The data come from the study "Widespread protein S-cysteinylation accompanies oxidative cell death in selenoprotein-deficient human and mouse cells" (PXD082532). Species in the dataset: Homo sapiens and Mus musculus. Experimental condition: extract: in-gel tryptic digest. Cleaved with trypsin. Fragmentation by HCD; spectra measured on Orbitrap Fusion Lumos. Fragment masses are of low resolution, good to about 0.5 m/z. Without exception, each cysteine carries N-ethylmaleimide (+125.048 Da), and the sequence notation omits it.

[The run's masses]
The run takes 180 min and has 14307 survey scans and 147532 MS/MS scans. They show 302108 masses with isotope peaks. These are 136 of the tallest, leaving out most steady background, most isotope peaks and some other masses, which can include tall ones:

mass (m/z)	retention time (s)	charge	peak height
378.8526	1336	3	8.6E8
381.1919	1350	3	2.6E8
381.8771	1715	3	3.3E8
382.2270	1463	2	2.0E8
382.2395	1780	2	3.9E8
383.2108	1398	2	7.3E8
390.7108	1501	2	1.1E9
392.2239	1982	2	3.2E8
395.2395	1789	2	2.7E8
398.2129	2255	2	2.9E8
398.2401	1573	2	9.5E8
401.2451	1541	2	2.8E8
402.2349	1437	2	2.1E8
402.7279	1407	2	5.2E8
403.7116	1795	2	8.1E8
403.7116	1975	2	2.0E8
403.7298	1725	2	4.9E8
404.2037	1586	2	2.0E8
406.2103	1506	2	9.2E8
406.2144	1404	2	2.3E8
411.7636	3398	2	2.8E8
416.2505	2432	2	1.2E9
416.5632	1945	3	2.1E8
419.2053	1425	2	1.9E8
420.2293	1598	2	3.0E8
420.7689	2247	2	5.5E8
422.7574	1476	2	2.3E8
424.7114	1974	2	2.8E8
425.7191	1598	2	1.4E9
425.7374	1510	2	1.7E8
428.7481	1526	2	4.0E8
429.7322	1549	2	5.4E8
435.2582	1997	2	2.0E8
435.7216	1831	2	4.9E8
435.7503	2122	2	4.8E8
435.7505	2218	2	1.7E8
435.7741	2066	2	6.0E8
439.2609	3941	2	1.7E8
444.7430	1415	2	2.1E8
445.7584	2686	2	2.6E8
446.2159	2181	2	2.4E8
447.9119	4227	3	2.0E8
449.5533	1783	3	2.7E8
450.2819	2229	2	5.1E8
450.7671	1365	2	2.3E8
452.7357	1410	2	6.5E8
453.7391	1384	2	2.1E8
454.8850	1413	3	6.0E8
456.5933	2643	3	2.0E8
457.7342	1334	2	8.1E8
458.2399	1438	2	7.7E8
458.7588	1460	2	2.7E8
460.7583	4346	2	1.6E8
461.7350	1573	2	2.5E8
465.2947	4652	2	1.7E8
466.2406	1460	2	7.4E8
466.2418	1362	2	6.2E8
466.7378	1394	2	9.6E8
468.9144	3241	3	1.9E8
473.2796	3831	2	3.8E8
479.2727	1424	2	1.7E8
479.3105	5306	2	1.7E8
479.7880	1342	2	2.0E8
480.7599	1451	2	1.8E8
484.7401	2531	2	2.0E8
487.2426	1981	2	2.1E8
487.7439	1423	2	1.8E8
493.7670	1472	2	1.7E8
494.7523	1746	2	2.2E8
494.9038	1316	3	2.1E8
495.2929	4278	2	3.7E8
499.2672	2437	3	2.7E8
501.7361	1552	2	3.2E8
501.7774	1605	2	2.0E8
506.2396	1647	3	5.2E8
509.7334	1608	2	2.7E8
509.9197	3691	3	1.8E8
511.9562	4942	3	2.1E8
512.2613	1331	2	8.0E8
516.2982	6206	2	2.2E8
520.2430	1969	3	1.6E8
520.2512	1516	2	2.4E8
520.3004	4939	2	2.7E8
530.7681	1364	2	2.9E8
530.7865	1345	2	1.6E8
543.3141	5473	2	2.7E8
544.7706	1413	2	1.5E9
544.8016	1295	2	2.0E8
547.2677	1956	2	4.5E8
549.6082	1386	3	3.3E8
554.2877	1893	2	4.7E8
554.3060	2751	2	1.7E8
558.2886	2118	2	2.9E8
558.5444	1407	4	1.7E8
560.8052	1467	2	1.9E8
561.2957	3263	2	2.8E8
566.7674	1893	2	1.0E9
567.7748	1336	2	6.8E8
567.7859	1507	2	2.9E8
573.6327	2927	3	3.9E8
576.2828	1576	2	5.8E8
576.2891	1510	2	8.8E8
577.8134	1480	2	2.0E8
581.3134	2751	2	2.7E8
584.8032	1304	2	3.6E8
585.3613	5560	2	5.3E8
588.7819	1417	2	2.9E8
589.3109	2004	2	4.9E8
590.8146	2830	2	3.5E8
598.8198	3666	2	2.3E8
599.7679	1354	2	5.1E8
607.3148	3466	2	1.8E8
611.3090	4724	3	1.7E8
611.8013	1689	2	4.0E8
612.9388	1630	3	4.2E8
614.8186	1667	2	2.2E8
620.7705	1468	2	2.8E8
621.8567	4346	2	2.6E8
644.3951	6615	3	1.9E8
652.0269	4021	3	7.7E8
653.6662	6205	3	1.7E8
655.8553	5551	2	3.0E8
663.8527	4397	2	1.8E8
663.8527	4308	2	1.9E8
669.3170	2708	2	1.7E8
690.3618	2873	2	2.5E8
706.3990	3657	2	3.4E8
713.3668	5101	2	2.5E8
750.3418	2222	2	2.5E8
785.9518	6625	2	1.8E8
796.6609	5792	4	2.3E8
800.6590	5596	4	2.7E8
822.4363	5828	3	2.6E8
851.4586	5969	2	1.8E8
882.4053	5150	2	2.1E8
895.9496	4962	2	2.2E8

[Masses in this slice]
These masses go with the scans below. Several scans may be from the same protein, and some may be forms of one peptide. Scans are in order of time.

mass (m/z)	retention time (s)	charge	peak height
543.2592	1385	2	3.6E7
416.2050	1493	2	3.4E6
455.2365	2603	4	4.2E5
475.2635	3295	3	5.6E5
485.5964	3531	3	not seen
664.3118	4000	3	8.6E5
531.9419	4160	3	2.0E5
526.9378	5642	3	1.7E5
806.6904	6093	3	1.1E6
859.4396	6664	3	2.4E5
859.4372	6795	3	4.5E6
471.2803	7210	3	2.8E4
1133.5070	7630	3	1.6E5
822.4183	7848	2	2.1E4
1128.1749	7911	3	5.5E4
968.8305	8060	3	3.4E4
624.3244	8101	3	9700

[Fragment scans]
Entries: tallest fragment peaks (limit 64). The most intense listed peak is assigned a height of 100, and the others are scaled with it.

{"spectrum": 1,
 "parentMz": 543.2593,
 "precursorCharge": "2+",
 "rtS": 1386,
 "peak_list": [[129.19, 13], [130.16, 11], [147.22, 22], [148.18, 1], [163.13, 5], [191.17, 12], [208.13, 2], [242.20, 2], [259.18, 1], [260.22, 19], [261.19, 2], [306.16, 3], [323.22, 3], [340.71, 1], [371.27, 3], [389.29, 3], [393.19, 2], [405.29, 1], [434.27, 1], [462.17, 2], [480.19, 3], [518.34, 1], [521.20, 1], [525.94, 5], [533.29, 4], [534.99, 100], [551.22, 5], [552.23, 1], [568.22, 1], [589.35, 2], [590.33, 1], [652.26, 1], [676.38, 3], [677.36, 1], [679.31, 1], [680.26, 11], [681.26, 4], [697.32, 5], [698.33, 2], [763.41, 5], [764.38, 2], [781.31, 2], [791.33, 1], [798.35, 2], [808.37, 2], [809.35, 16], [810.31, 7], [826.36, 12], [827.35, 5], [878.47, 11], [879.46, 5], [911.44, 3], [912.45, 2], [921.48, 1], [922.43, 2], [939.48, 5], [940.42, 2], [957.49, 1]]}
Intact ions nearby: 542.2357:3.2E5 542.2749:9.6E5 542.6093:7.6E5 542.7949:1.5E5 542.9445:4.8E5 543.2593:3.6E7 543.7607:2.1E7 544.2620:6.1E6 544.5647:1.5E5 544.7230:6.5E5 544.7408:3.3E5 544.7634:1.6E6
Labelled peaks:
y1 +K: 147.22
y6: 826.36
b4: 551.22
y1-H2O: 129.19
y3-H2O: 389.29
y6-NH3: 809.35
b2-H2O: 242.20
b4-H2O: 533.29
b7-NH3: 922.43
a7: 911.44
b2 or y2-H2O: 260.22
b4 13C: 552.23
y6-NH3 13C: 810.31
y6 13C: 827.35
Candidate peptides: {"QMYKQEMK": "98%"}
Protein: Zinc finger protein 425 (ZNF425, Q6IV72, Homo sapiens)

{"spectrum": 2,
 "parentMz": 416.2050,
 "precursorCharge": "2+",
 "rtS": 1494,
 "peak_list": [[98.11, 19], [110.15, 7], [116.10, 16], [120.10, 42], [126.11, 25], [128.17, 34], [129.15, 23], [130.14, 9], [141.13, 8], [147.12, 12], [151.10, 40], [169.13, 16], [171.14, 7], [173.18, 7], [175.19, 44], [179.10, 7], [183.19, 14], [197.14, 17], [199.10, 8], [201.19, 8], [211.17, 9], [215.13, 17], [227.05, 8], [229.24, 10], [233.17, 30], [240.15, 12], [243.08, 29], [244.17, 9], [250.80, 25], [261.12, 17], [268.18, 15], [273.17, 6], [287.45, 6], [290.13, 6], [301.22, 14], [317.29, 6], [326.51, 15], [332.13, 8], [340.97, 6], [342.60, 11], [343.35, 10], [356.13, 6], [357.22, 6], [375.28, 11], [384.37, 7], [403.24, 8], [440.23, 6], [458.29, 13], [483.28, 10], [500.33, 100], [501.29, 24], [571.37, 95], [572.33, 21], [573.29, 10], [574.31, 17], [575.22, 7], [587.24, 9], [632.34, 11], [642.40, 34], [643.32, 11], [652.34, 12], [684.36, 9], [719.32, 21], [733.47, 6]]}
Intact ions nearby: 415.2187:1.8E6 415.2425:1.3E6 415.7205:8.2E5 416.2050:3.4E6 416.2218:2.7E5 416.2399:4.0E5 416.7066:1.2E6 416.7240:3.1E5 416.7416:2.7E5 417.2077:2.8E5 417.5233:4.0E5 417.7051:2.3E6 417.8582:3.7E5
Labelled peaks:
y1 +K: 147.12
y2 +N: 261.12
y5 +APA: 500.33
y5^2+: 250.80
y7 +SP: 684.36
b4: 403.24
b6 +PA: 571.37
a1: 120.10
y5 13C: 501.29
b6 13C: 572.33
Candidate peptides: {"M[Oxidation]SPAPANK": "85%", "other": "15%"}
Protein: Pro-FMRFamide-related neuropeptide VF (Npvf, Q9ESQ8, Mus musculus)

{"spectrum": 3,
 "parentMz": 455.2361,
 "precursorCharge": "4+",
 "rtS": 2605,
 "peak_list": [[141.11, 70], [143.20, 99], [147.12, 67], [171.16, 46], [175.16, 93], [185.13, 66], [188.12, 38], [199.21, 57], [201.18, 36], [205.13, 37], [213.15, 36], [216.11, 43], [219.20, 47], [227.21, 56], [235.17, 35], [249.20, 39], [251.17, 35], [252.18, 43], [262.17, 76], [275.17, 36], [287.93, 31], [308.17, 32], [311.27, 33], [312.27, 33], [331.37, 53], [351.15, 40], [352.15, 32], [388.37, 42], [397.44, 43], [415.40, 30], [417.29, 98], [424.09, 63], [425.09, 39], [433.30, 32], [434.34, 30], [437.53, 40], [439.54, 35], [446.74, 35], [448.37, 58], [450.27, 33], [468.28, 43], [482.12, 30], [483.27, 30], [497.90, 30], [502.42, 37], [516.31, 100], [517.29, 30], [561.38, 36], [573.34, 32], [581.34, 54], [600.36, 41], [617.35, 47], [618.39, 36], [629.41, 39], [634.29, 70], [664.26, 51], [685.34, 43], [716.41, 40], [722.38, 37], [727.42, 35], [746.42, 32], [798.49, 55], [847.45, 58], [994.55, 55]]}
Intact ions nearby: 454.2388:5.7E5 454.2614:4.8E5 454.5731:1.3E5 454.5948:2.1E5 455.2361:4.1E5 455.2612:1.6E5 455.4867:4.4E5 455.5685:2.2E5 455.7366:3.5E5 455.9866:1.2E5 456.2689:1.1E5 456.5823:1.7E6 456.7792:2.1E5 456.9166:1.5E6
Labelled peaks:
y1 +K: 147.12
y2 +K: 275.17
y3 +L: 388.37
y4 +N: 502.42
y5 +D: 617.35
y6 +E: 746.42
y7 +T: 847.45
y8 +F: 994.55
y8^2+: 497.90
y12^2+: 722.38
b2 +GM[Oxidation]: 205.13
b3 +G: 262.17
Candidate peptides: {"GM[Oxidation]GLVNHVFTEDNLKK": "99%"}
Protein: Amidophosphoribosyltransferase (PPAT, Q06203, Homo sapiens)

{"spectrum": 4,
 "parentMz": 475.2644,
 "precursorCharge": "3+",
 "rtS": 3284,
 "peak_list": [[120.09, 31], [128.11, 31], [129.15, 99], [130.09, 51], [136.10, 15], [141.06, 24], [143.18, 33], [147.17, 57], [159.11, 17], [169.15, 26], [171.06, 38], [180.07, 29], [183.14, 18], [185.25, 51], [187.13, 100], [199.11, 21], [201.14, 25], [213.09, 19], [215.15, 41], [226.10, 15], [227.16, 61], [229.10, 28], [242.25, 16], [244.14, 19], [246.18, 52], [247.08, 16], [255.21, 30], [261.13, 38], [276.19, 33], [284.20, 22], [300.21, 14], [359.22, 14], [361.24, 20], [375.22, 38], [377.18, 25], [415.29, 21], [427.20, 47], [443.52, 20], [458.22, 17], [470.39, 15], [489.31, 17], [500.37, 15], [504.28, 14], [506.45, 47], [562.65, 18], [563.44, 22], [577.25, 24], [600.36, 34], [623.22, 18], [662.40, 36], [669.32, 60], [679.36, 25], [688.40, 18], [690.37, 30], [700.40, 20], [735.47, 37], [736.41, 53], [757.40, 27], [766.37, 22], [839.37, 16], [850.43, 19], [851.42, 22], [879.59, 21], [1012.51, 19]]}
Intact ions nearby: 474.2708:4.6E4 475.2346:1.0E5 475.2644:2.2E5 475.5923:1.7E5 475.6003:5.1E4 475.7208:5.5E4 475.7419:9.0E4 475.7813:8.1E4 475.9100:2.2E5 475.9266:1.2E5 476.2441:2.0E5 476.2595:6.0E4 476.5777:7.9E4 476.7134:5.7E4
Labelled peaks:
y1 +K: 147.17
y2 +V: 246.18
y3 +I: 359.22
y4 +V: 458.22
y6 +TE: 688.40
y7^3+ +H: 276.19
y9^2+ +AD: 506.45
b2 +AD: 187.13
b7: 736.41
y1-H2O: 129.15
b2-H2O: 169.15
a2: 159.11
b3 or b6^2+: 300.21
Candidate peptides: {"ADLLADHTEVIVK": "99%"}
Protein: Ventricular zone-expressed PH domain-containing protein homolog 1 (VEPH1, Q14D04, Homo sapiens)

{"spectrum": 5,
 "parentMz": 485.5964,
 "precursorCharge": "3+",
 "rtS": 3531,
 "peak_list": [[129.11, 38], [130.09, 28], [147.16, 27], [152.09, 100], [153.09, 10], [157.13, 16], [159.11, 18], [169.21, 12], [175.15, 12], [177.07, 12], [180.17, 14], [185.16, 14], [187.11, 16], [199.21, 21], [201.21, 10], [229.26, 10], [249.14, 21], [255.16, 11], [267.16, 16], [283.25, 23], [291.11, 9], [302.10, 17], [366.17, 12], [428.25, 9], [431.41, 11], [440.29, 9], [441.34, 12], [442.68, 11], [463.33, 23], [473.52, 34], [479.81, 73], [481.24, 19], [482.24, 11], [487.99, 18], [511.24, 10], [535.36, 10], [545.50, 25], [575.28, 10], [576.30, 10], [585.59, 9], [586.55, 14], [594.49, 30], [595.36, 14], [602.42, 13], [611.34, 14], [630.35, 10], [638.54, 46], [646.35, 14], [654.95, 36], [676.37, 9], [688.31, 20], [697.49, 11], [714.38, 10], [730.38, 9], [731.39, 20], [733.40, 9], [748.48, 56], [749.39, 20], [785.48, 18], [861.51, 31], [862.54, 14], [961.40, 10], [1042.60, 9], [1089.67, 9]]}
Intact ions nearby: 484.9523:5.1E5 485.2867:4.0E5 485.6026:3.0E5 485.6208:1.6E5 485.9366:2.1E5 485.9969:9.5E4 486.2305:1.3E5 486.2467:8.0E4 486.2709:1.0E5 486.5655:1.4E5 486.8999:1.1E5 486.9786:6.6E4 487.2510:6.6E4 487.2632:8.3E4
Labelled peaks:
y1 +K: 147.16
y3 +GS: 291.11
y5 +PF: 535.36
y7 +GR: 748.48
y8 +I: 861.51
y8^2+: 431.41
y9^2+ +L: 487.99
y10 +D: 1089.67
y10^2+: 545.50
y12^2+ +SV: 638.54
b1 +[Acetyl]-H: 180.17
b2 +S: 267.16
b3 +V: 366.17
b4 +D: 481.24
b11^2+: 611.34
b12^2+ +S: 654.95
y1-H2O: 129.11
y7-NH3: 731.39
b2-H2O: 249.14
b11-H2O^2+: 602.42
a1: 152.09
b5 or y11^2+: 594.49
precursor-H2O^3+: 479.81
y7 13C: 749.39
y8 13C: 862.54
Candidate peptides: {"[Acetyl]-HSVDLIGRPFGSK": "85%", "other": "15%"}
Protein: tRNA (adenine(58)-N(1))-methyltransferase catalytic subunit TRMT61A (TRMT61A, Q96FX7, Homo sapiens)

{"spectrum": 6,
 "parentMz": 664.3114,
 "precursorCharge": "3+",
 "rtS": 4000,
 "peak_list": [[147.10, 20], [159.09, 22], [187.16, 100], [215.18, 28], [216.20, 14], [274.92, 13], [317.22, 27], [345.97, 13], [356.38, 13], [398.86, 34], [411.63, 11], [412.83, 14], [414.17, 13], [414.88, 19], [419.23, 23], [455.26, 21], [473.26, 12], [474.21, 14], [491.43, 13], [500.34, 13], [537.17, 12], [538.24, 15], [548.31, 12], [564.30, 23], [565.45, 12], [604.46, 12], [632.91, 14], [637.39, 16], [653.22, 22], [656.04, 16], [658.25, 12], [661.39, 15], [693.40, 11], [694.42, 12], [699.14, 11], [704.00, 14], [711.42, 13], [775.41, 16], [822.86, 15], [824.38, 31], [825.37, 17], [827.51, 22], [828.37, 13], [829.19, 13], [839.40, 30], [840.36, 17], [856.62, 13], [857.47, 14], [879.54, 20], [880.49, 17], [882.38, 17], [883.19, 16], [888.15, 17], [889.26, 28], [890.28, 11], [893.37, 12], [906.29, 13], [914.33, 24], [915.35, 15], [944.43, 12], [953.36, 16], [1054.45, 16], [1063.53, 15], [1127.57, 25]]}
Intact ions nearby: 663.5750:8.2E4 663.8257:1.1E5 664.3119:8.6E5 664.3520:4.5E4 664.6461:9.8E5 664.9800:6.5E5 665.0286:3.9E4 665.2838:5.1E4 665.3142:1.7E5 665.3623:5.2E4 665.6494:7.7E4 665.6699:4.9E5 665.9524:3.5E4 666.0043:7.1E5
Labelled peaks: no ion series assigned
Candidate peptides: not identified

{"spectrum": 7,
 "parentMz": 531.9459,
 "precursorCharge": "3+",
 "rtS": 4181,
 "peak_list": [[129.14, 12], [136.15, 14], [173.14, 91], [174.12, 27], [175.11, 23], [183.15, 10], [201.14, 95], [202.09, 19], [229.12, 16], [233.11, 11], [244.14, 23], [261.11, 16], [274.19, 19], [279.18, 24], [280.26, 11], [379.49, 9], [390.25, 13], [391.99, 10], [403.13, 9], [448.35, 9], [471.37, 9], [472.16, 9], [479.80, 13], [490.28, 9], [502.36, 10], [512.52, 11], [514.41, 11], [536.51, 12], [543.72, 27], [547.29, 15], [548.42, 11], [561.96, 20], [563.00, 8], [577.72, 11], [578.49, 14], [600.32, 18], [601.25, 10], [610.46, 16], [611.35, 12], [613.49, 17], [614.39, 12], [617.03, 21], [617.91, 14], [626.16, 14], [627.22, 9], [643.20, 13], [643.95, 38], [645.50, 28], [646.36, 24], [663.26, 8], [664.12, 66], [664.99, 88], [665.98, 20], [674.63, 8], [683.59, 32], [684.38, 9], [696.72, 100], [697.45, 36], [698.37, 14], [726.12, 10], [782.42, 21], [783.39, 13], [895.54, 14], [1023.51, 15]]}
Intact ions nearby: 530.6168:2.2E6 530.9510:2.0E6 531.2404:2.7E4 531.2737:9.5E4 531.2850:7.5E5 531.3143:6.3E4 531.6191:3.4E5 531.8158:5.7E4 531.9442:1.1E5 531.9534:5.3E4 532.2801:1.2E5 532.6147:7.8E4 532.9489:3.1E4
Labelled peaks:
y1 +R: 175.11
y2 +V: 274.19
y3 +E: 403.13
y5 +LE: 645.50
y6 +H: 782.42
y6^2+: 391.99
y7 +L: 895.54
y7^2+: 448.35
y8 +Q: 1023.51
y8^2+: 512.52
y9^2+ +V: 561.96
y10^2+ +Q: 626.16
y11^2+ +D: 683.59
b2 +DL: 229.12
a2: 201.14
y6 13C: 783.39
Candidate peptides: {"DLDQVQLHLEEVR": "99%"}
Protein: Ventricular zone-expressed PH domain-containing protein homolog 1 (VEPH1, Q14D04, Homo sapiens)

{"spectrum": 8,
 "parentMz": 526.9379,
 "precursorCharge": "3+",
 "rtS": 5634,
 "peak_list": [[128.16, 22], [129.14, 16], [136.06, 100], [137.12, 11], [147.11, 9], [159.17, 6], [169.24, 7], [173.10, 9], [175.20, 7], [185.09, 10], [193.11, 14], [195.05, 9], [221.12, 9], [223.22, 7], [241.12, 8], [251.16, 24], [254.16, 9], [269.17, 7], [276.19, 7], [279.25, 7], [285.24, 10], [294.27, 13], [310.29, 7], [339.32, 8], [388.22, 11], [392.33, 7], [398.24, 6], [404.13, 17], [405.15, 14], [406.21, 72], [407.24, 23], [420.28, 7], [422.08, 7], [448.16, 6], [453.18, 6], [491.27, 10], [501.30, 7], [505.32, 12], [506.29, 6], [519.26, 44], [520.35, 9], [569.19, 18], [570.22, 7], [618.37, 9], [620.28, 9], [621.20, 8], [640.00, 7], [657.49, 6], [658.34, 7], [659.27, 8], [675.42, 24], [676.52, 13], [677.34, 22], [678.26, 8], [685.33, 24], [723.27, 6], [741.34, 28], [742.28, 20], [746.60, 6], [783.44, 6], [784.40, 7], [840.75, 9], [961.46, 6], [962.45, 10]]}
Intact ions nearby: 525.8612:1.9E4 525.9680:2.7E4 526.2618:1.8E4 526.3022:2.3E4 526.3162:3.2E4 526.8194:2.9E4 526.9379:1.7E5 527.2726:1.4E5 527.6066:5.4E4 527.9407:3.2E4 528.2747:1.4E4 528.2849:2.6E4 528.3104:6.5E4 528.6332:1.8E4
Labelled peaks:
y1 +K: 147.11
y2 +M[Oxidation]: 294.27
y3 +Q: 422.08
y4 +F: 569.19
y4^2+: 285.24
y6 +GD: 741.34
y7^2+ +Y: 453.18
y8 +G: 961.46
b2 +[Acetyl]-LL: 269.17
b3 +H: 406.21
b4 +I: 519.26
b5 +V: 618.37
b6 +G: 675.42
b8^2+ +YG: 448.16
y3-H2O: 404.13
y6-H2O: 723.27
b2-H2O: 251.16
b3-H2O: 388.22
b4-H2O: 501.30
b6-H2O: 657.49
a1: 128.16
a2: 241.12
a4: 491.27
imm(Y): 136.06
b3 13C: 407.24
b4 13C: 520.35
y4 13C: 570.22
b6 13C: 676.52
Candidate peptides: {"[Acetyl]-LLHIVGYGDFQM[Oxidation]K": "85%", "other": "15%"}
Protein: Pre-rRNA-processing protein TSR1 homolog (TSR1, Q2NL82, Homo sapiens)

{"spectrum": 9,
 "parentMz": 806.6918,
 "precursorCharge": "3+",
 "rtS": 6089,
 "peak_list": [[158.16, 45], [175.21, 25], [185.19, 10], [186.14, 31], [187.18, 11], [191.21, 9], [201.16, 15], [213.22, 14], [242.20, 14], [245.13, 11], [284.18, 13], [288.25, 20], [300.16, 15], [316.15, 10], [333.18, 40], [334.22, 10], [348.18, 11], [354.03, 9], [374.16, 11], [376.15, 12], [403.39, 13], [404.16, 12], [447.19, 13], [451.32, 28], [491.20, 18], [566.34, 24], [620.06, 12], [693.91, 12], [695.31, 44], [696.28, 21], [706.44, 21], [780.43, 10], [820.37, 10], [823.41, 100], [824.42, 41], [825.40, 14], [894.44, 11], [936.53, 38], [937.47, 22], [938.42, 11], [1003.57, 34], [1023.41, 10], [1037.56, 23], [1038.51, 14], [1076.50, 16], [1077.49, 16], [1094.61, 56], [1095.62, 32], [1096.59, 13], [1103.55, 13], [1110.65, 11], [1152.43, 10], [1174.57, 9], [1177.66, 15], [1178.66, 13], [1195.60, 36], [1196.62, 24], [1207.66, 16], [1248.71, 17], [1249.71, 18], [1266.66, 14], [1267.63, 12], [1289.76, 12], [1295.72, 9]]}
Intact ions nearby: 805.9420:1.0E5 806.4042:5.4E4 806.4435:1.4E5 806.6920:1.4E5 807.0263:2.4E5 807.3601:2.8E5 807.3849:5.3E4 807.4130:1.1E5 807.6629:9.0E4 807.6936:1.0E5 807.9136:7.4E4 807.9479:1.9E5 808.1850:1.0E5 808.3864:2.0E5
Labelled peaks:
y1 +R: 175.21
y2 +L: 288.25
y3 +Y: 451.32
y4 +D: 566.34
y5 +E: 695.31
y5^2+: 348.18
y6 +Q: 823.41
y7 +I: 936.53
y8 +T: 1037.56
y9 +G: 1094.61
y10 +T: 1195.60
y11 +A: 1266.66
y14^2+ +DEE: 820.37
b2 +NA: 186.14
b3 +F: 333.18
b8: 1023.41
b9 +E: 1152.43
y10-H2O: 1177.66
b3-NH3: 316.15
a2: 158.16
y5 13C: 696.28
y6 13C: 824.42
y7 13C: 937.47
y8 13C: 1038.51
y9 13C: 1095.62
y10-H2O 13C: 1178.66
y10 13C: 1196.62
y11 13C: 1267.63
Candidate peptides: {"NAFACFDEEATGTIQEDYLR": "99%"}
Protein: Myosin regulatory light chain 12B (MYL12B, O14950, Homo sapiens) (or a close relative)

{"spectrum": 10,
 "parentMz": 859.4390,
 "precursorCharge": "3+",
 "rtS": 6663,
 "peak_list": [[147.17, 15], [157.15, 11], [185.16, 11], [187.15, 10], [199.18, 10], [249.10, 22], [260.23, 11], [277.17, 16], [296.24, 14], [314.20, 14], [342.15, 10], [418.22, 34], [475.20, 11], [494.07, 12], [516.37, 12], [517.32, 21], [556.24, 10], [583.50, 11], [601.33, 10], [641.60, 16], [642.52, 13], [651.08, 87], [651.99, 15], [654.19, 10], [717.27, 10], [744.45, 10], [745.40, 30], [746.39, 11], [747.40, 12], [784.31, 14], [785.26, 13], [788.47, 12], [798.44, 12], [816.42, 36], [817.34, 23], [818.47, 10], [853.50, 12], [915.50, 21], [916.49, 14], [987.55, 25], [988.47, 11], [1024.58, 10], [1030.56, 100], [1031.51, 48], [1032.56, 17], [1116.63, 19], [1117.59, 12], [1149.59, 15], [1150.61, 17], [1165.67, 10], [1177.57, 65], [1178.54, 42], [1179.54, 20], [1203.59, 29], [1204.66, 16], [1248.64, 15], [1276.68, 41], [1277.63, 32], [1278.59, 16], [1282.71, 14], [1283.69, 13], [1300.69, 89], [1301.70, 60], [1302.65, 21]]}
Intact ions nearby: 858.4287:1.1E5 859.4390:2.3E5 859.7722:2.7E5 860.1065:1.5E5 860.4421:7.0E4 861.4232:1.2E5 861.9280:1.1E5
Labelled peaks:
y1 +K: 147.17
y2 +L: 260.23
y4 +GT: 418.22
y5 +V: 517.32
y7 +NL: 744.45
y9 +EN: 987.55
y10 +E: 1116.63
y11 +S: 1203.59
y12 +P: 1300.69
y12^2+: 651.08
b2 +[Acetyl]-AY: 277.17
b6: 745.40
b7 +A: 816.42
b8 +V: 915.50
b10 +DF: 1177.57
b11 +V: 1276.68
y12-H2O: 1282.71
b7-H2O: 798.44
a2: 249.10
a7: 788.47
a10: 1149.59
b9 or b18^2+: 1030.56
precursor-H2O^3+: 853.50
b6 13C: 746.39
b7 13C: 817.34
y9 13C: 988.47
y10 13C: 1117.59
b10 13C: 1178.54
y11 13C: 1204.66
b11 13C: 1277.63
y12-H2O 13C: 1283.69
y12 13C: 1301.70
Candidate peptides: {"[Acetyl]-AYLFAHAVDFVPSEENNLVGTLK": "80%", "other": "20%"}
Protein: Pre-rRNA-processing protein TSR1 homolog (TSR1, Q2NL82, Homo sapiens), if the peptide is right

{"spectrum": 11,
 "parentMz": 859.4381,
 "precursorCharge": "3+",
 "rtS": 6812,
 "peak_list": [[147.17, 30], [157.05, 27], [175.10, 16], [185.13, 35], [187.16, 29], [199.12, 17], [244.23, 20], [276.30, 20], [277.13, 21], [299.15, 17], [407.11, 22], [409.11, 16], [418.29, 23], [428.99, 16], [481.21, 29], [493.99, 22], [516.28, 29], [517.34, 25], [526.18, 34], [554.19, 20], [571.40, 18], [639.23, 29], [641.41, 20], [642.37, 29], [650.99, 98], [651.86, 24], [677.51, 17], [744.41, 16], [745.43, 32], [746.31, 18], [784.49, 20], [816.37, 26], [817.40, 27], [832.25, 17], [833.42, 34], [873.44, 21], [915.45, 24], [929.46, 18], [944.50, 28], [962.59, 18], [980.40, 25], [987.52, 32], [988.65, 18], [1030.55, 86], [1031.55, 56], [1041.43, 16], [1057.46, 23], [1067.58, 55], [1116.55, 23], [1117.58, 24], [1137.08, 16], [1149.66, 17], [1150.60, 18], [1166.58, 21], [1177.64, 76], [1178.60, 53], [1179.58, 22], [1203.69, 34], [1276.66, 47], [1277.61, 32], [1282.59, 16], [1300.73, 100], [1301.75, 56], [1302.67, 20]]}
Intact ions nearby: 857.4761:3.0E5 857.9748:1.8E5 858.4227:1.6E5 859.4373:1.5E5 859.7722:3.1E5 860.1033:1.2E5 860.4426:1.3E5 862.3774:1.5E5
Labelled peaks:
y1 +K: 147.17
y4 +GTL: 418.29
y5 +V: 517.34
y7 +NL: 744.41
y9 +EN: 987.52
y10 +E: 1116.55
y11 +S: 1203.69
y12 +P: 1300.73
y12^2+: 650.99
b2 +[Acetyl]-AY: 277.13
b6: 745.43
b7 +A: 816.37
b8 +V: 915.45
b10 +DF: 1177.64
b11 +V: 1276.66
b11^2+: 639.23
a10: 1149.66
b9 or b18^2+: 1030.55
b6 13C: 746.31
y9 13C: 988.65
b10 13C: 1178.60
b11 13C: 1277.61
y12 13C: 1301.75
Candidate peptides: {"[Acetyl]-AYLFAHAVDFVPSEENNLVGTLK": "75%", "other": "25%"}
Protein: Pre-rRNA-processing protein TSR1 homolog (TSR1, Q2NL82, Homo sapiens), if the peptide is right

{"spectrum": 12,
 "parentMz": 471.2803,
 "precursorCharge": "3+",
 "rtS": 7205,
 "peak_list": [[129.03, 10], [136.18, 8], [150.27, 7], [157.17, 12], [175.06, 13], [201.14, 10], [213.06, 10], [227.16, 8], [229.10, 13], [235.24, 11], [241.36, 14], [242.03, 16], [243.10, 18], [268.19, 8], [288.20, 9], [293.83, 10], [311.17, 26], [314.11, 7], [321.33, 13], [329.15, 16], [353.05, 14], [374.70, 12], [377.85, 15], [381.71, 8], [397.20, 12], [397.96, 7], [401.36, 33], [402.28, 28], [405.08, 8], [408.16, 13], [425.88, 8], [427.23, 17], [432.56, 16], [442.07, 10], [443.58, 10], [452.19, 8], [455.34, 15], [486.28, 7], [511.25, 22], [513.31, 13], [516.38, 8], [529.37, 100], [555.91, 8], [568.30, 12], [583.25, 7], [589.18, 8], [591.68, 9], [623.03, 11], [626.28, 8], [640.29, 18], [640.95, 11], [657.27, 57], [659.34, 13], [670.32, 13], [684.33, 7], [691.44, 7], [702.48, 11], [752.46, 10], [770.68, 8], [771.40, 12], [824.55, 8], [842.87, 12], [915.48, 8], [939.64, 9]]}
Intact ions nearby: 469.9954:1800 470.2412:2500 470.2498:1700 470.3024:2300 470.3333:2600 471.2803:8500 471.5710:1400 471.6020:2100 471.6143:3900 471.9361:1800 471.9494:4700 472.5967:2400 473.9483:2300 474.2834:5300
Labelled peaks:
y1 +R: 175.06
y2 +I: 288.20
y3 +L: 401.36
y3^2+: 201.14
y4 +Q: 529.37
y5 +Q: 657.27
y6 +L: 770.68
y8^2+ +EA: 486.28
b3 +QTV: 329.15
y1-H2O: 157.17
y4-H2O: 511.25
b2-NH3: 213.06
b3-H2O: 311.17
b4 or b8^2+: 442.07
Candidate peptides: {"QTVLEALQQLIR": "99%"}
Protein: Ubiquitin carboxyl-terminal hydrolase BAP1 (BAP1, Q92560, Homo sapiens)

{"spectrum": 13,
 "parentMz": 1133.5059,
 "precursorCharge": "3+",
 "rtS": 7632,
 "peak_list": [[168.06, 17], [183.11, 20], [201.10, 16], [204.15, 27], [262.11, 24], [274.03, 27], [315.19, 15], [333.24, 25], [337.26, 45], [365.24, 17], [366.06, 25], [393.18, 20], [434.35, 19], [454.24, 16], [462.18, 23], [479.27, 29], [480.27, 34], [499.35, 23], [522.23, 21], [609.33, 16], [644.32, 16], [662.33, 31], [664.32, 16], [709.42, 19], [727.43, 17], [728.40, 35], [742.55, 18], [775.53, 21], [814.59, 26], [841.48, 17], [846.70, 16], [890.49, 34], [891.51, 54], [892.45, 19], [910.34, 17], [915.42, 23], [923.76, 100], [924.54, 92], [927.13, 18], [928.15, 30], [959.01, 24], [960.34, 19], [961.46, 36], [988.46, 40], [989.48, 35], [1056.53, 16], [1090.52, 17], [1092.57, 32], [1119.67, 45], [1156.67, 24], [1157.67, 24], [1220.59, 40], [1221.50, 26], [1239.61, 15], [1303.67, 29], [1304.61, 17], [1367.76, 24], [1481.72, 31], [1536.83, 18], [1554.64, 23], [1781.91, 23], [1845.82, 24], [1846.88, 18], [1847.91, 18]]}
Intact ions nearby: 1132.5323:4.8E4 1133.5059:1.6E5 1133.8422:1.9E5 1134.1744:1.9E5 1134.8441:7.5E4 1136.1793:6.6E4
Labelled peaks:
y3 +GEK: 333.24
y4 +F: 480.27
y6 +TM[Oxidation]: 728.40
y7 +L: 841.48
y8 +F: 988.46
y9 +M: 1119.67
y10 +T: 1220.59
y11 +F: 1367.76
y12 +N: 1481.72
y14^2+ +PI: 846.70
y16 +PG: 1845.82
y16^2+: 923.76
y17^2+ +A: 959.01
b5: 499.35
b6 +Y: 662.33
b7 +L: 775.53
b8 +D: 890.49
b9 +A: 961.46
b10 +M: 1092.57
b11 +M[Oxidation]: 1239.61
y3-H2O: 315.19
y5-H2O: 609.33
y23-H2O^2+: 1303.67
b6-H2O: 644.32
y16 13C: 1846.88
Candidate peptides: {"NPTDAYLDAMM[Oxidation]NEAPGPINFTMFLTM[Oxidation]FGEK": "75%", "NPTDAYLDAM[Oxidation]MNEAPGPINFTMFLTM[Oxidation]FGEK": "25%"}
The doubt is over which residue is modified.
Protein: Myosin regulatory light chain 12B (MYL12B, O14950, Homo sapiens)

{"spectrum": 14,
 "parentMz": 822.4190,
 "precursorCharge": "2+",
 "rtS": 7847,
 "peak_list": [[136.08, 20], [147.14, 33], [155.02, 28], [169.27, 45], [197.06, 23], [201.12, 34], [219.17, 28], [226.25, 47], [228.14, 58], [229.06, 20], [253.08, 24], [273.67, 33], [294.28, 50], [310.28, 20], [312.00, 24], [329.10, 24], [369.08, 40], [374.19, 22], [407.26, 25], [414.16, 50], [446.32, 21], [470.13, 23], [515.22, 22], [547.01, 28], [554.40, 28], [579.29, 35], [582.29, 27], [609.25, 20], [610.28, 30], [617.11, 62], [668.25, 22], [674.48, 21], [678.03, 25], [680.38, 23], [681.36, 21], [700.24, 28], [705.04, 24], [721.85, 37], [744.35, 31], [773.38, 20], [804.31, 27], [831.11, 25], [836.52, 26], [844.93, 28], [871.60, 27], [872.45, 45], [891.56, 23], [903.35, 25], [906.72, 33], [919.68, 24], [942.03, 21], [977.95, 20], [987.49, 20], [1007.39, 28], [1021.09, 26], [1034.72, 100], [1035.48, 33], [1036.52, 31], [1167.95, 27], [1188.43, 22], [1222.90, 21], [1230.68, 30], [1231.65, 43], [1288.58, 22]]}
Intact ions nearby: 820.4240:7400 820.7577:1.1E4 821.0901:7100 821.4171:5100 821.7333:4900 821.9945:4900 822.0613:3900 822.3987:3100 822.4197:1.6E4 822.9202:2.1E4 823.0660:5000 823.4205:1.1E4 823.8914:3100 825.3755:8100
Labelled peaks:
y1 +K: 147.14
y2 +F: 294.28
y3 +L: 407.26
y4 +F: 554.40
y7 +GFI: 871.60
y8 +Y: 1034.72
y10 +PV: 1230.68
b3 +CQG: 414.16
b5 +PV: 610.28
b6 +Y: 773.38
a1: 201.12
a2: 329.10
a5: 582.29
imm(Y): 136.08
Candidate peptides: {"CQGPVYGFIFLFK": "85%", "other": "15%"}
Protein: Ubiquitin carboxyl-terminal hydrolase BAP1 (BAP1, Q92560, Homo sapiens)

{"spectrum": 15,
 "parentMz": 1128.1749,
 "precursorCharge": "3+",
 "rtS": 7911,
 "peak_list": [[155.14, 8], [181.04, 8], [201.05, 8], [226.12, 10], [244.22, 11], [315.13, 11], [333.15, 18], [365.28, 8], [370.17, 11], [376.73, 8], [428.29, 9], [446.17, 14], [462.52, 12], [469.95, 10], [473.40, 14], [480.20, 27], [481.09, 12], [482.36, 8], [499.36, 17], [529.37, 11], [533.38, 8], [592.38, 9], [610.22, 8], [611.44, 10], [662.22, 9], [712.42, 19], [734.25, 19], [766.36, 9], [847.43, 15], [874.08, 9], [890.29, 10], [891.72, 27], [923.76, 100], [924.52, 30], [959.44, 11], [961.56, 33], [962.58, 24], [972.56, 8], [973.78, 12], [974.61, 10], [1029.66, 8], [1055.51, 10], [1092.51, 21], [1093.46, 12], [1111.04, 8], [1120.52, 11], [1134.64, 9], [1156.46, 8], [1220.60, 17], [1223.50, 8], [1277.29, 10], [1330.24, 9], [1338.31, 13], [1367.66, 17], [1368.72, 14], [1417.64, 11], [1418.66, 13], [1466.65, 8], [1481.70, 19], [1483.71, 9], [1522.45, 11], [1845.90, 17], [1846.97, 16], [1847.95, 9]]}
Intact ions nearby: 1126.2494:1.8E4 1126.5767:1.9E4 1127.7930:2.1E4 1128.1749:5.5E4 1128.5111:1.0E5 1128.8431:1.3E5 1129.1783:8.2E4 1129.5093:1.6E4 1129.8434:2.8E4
Labelled peaks:
y3 +GEK: 333.15
y4 +F: 480.20
y5 +M: 611.44
y6 +T: 712.42
y8 +FL: 972.56
y10 +TM[Oxidation]: 1220.60
y11 +F: 1367.66
y12 +N: 1481.70
y16: 1845.90
y16^2+: 923.76
y17^2+ +A: 959.44
b4: 428.29
b5 +A: 499.36
b6 +Y: 662.22
b8 +LD: 890.29
b9 +A: 961.56
b10 +M: 1092.51
b11 +M: 1223.50
b13 +NE: 1466.65
y3-H2O: 315.13
y4 13C: 481.09
b9 13C: 962.58
b10 13C: 1093.46
y11 13C: 1368.72
y16 13C: 1846.97
Candidate peptides: {"NPTDAYLDAMMNEAPGPINFTM[Oxidation]FLTMFGEK": "99%"}
Protein: Myosin regulatory light chain 12B (MYL12B, O14950, Homo sapiens)

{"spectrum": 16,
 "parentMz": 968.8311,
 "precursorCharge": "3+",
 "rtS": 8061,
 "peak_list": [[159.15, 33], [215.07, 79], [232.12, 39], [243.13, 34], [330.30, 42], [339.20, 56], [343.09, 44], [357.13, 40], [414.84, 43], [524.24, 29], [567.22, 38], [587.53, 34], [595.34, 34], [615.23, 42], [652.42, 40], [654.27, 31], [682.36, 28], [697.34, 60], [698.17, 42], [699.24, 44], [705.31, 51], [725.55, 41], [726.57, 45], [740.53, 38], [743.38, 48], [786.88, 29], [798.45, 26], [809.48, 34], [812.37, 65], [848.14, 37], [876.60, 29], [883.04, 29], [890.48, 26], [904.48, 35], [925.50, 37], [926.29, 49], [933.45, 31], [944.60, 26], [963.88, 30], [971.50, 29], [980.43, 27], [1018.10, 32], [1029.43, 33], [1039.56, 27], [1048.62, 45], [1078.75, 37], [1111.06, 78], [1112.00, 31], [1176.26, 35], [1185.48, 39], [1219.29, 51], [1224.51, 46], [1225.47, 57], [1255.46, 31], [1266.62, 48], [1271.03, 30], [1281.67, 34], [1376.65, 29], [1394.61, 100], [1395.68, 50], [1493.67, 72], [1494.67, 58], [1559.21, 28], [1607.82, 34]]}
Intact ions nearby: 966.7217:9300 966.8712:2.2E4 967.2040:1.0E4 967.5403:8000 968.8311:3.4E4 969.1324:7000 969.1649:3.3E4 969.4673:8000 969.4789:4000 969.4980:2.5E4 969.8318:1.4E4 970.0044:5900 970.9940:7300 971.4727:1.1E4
Labelled peaks:
y2 +GR: 232.12
y6: 697.34
y7 +D: 812.37
y8 +L: 925.50
y10 +CI: 1266.62
y11 +Q: 1394.61
y12 +V: 1493.67
y17^2+: 1018.10
y19^2+ +AD: 1111.06
b2 +EL: 243.13
b3 +N: 357.13
b11: 1185.48
y11-H2O: 1376.65
b5-H2O: 567.22
a2: 215.07
y11 13C: 1395.68
y12 13C: 1494.67
Candidate peptides: {"ELNIDVADVESLLVQCILDNTIHGR": "99%"}
Protein: COP9 signalosome complex subunit 2 (COPS2, P61201, Homo sapiens)

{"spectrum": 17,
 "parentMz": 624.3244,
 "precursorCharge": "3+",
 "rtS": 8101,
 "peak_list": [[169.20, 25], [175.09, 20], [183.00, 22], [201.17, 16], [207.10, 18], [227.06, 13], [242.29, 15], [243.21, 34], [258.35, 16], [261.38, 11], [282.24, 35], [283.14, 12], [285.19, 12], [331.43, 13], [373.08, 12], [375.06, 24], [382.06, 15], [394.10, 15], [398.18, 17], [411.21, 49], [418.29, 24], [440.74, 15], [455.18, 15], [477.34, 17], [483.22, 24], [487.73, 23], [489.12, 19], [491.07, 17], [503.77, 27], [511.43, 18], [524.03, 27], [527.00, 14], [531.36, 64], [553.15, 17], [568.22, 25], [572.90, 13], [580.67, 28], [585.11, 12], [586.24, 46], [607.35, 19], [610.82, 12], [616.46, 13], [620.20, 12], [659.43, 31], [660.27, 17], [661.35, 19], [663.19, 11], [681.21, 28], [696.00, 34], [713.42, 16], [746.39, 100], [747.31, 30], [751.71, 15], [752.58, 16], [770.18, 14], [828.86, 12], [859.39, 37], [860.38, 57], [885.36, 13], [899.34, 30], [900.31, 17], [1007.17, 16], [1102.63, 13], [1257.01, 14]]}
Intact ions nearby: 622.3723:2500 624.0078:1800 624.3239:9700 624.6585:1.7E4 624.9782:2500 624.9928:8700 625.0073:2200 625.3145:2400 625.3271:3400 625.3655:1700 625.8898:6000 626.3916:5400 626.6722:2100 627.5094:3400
Labelled peaks:
y1 +R: 175.09
y4 +SGV: 418.29
y5 +L: 531.36
y6 +Q: 659.43
y7 +S: 746.39
y8 +L: 859.39
b2 +[Acetyl]-EA: 243.21
b4 +MD: 489.12
b5 +P: 586.24
b8 +IAE: 899.34
b5-H2O: 568.22
b6-H2O: 681.21
y6 13C: 660.27
y7 13C: 747.31
b8 13C: 900.31
Candidate peptides: {"[Acetyl]-EAMDPIAELLSQLSGVR": "80%", "other": "20%"}
Protein: E3 ubiquitin-protein ligase KCMF1 (KCMF1, Q9P0J7, Homo sapiens), if the peptide is right

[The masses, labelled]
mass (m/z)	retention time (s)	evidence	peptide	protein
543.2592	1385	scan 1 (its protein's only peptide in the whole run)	QMYKQEMK	ZNF425 (rests on one peptide)
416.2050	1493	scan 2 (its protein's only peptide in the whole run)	M[Oxidation]SPAPANK	Npvf (rests on one peptide)
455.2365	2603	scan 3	GM[Oxidation]GLVNHVFTEDNLKK	PPAT
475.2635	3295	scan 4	ADLLADHTEVIVK	VEPH1
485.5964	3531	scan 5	[Acetyl]-HSVDLIGRPFGSK	TRMT61A
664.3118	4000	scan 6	not assigned	-
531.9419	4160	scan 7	DLDQVQLHLEEVR	VEPH1
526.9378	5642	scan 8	[Acetyl]-LLHIVGYGDFQM[Oxidation]K	TSR1
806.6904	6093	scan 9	NAFACFDEEATGTIQEDYLR	MYL12B (or a close relative)
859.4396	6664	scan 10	[Acetyl]-AYLFAHAVDFVPSEENNLVGTLK (uncertain)	TSR1, if the peptide is right
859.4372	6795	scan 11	[Acetyl]-AYLFAHAVDFVPSEENNLVGTLK (uncertain)	TSR1, if the peptide is right
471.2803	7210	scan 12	QTVLEALQQLIR	BAP1
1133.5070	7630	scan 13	NPTDAYLDAMM[Oxidation]NEAPGPINFTMFLTM[Oxidation]FGEK (site uncertain)	MYL12B
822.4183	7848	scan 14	CQGPVYGFIFLFK	BAP1
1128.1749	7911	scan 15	NPTDAYLDAMMNEAPGPINFTM[Oxidation]FLTMFGEK	MYL12B
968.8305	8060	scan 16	ELNIDVADVESLLVQCILDNTIHGR	COPS2
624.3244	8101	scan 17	[Acetyl]-EAMDPIAELLSQLSGVR (uncertain)	KCMF1, if the peptide is right

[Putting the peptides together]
- Scans 4 and 7: 2 peptides of Ventricular zone-expressed PH domain-containing protein homolog 1 (VEPH1, Q14D04, Homo sapiens). These scans cover residues 160-172 and 671-683 of its 833 residues.
- Scans 9, 13 and 15: 2 peptides of Myosin regulatory light chain 12B (MYL12B, O14950, Homo sapiens). These scans cover residues 64-93 and 105-124 of its 172 residues. 1 of the peptides could also come from a close relative.
- Scans 12 and 14: 2 peptides of Ubiquitin carboxyl-terminal hydrolase BAP1 (BAP1, Q92560, Homo sapiens). These scans cover residues 39-51 and 253-264 of its 729 residues.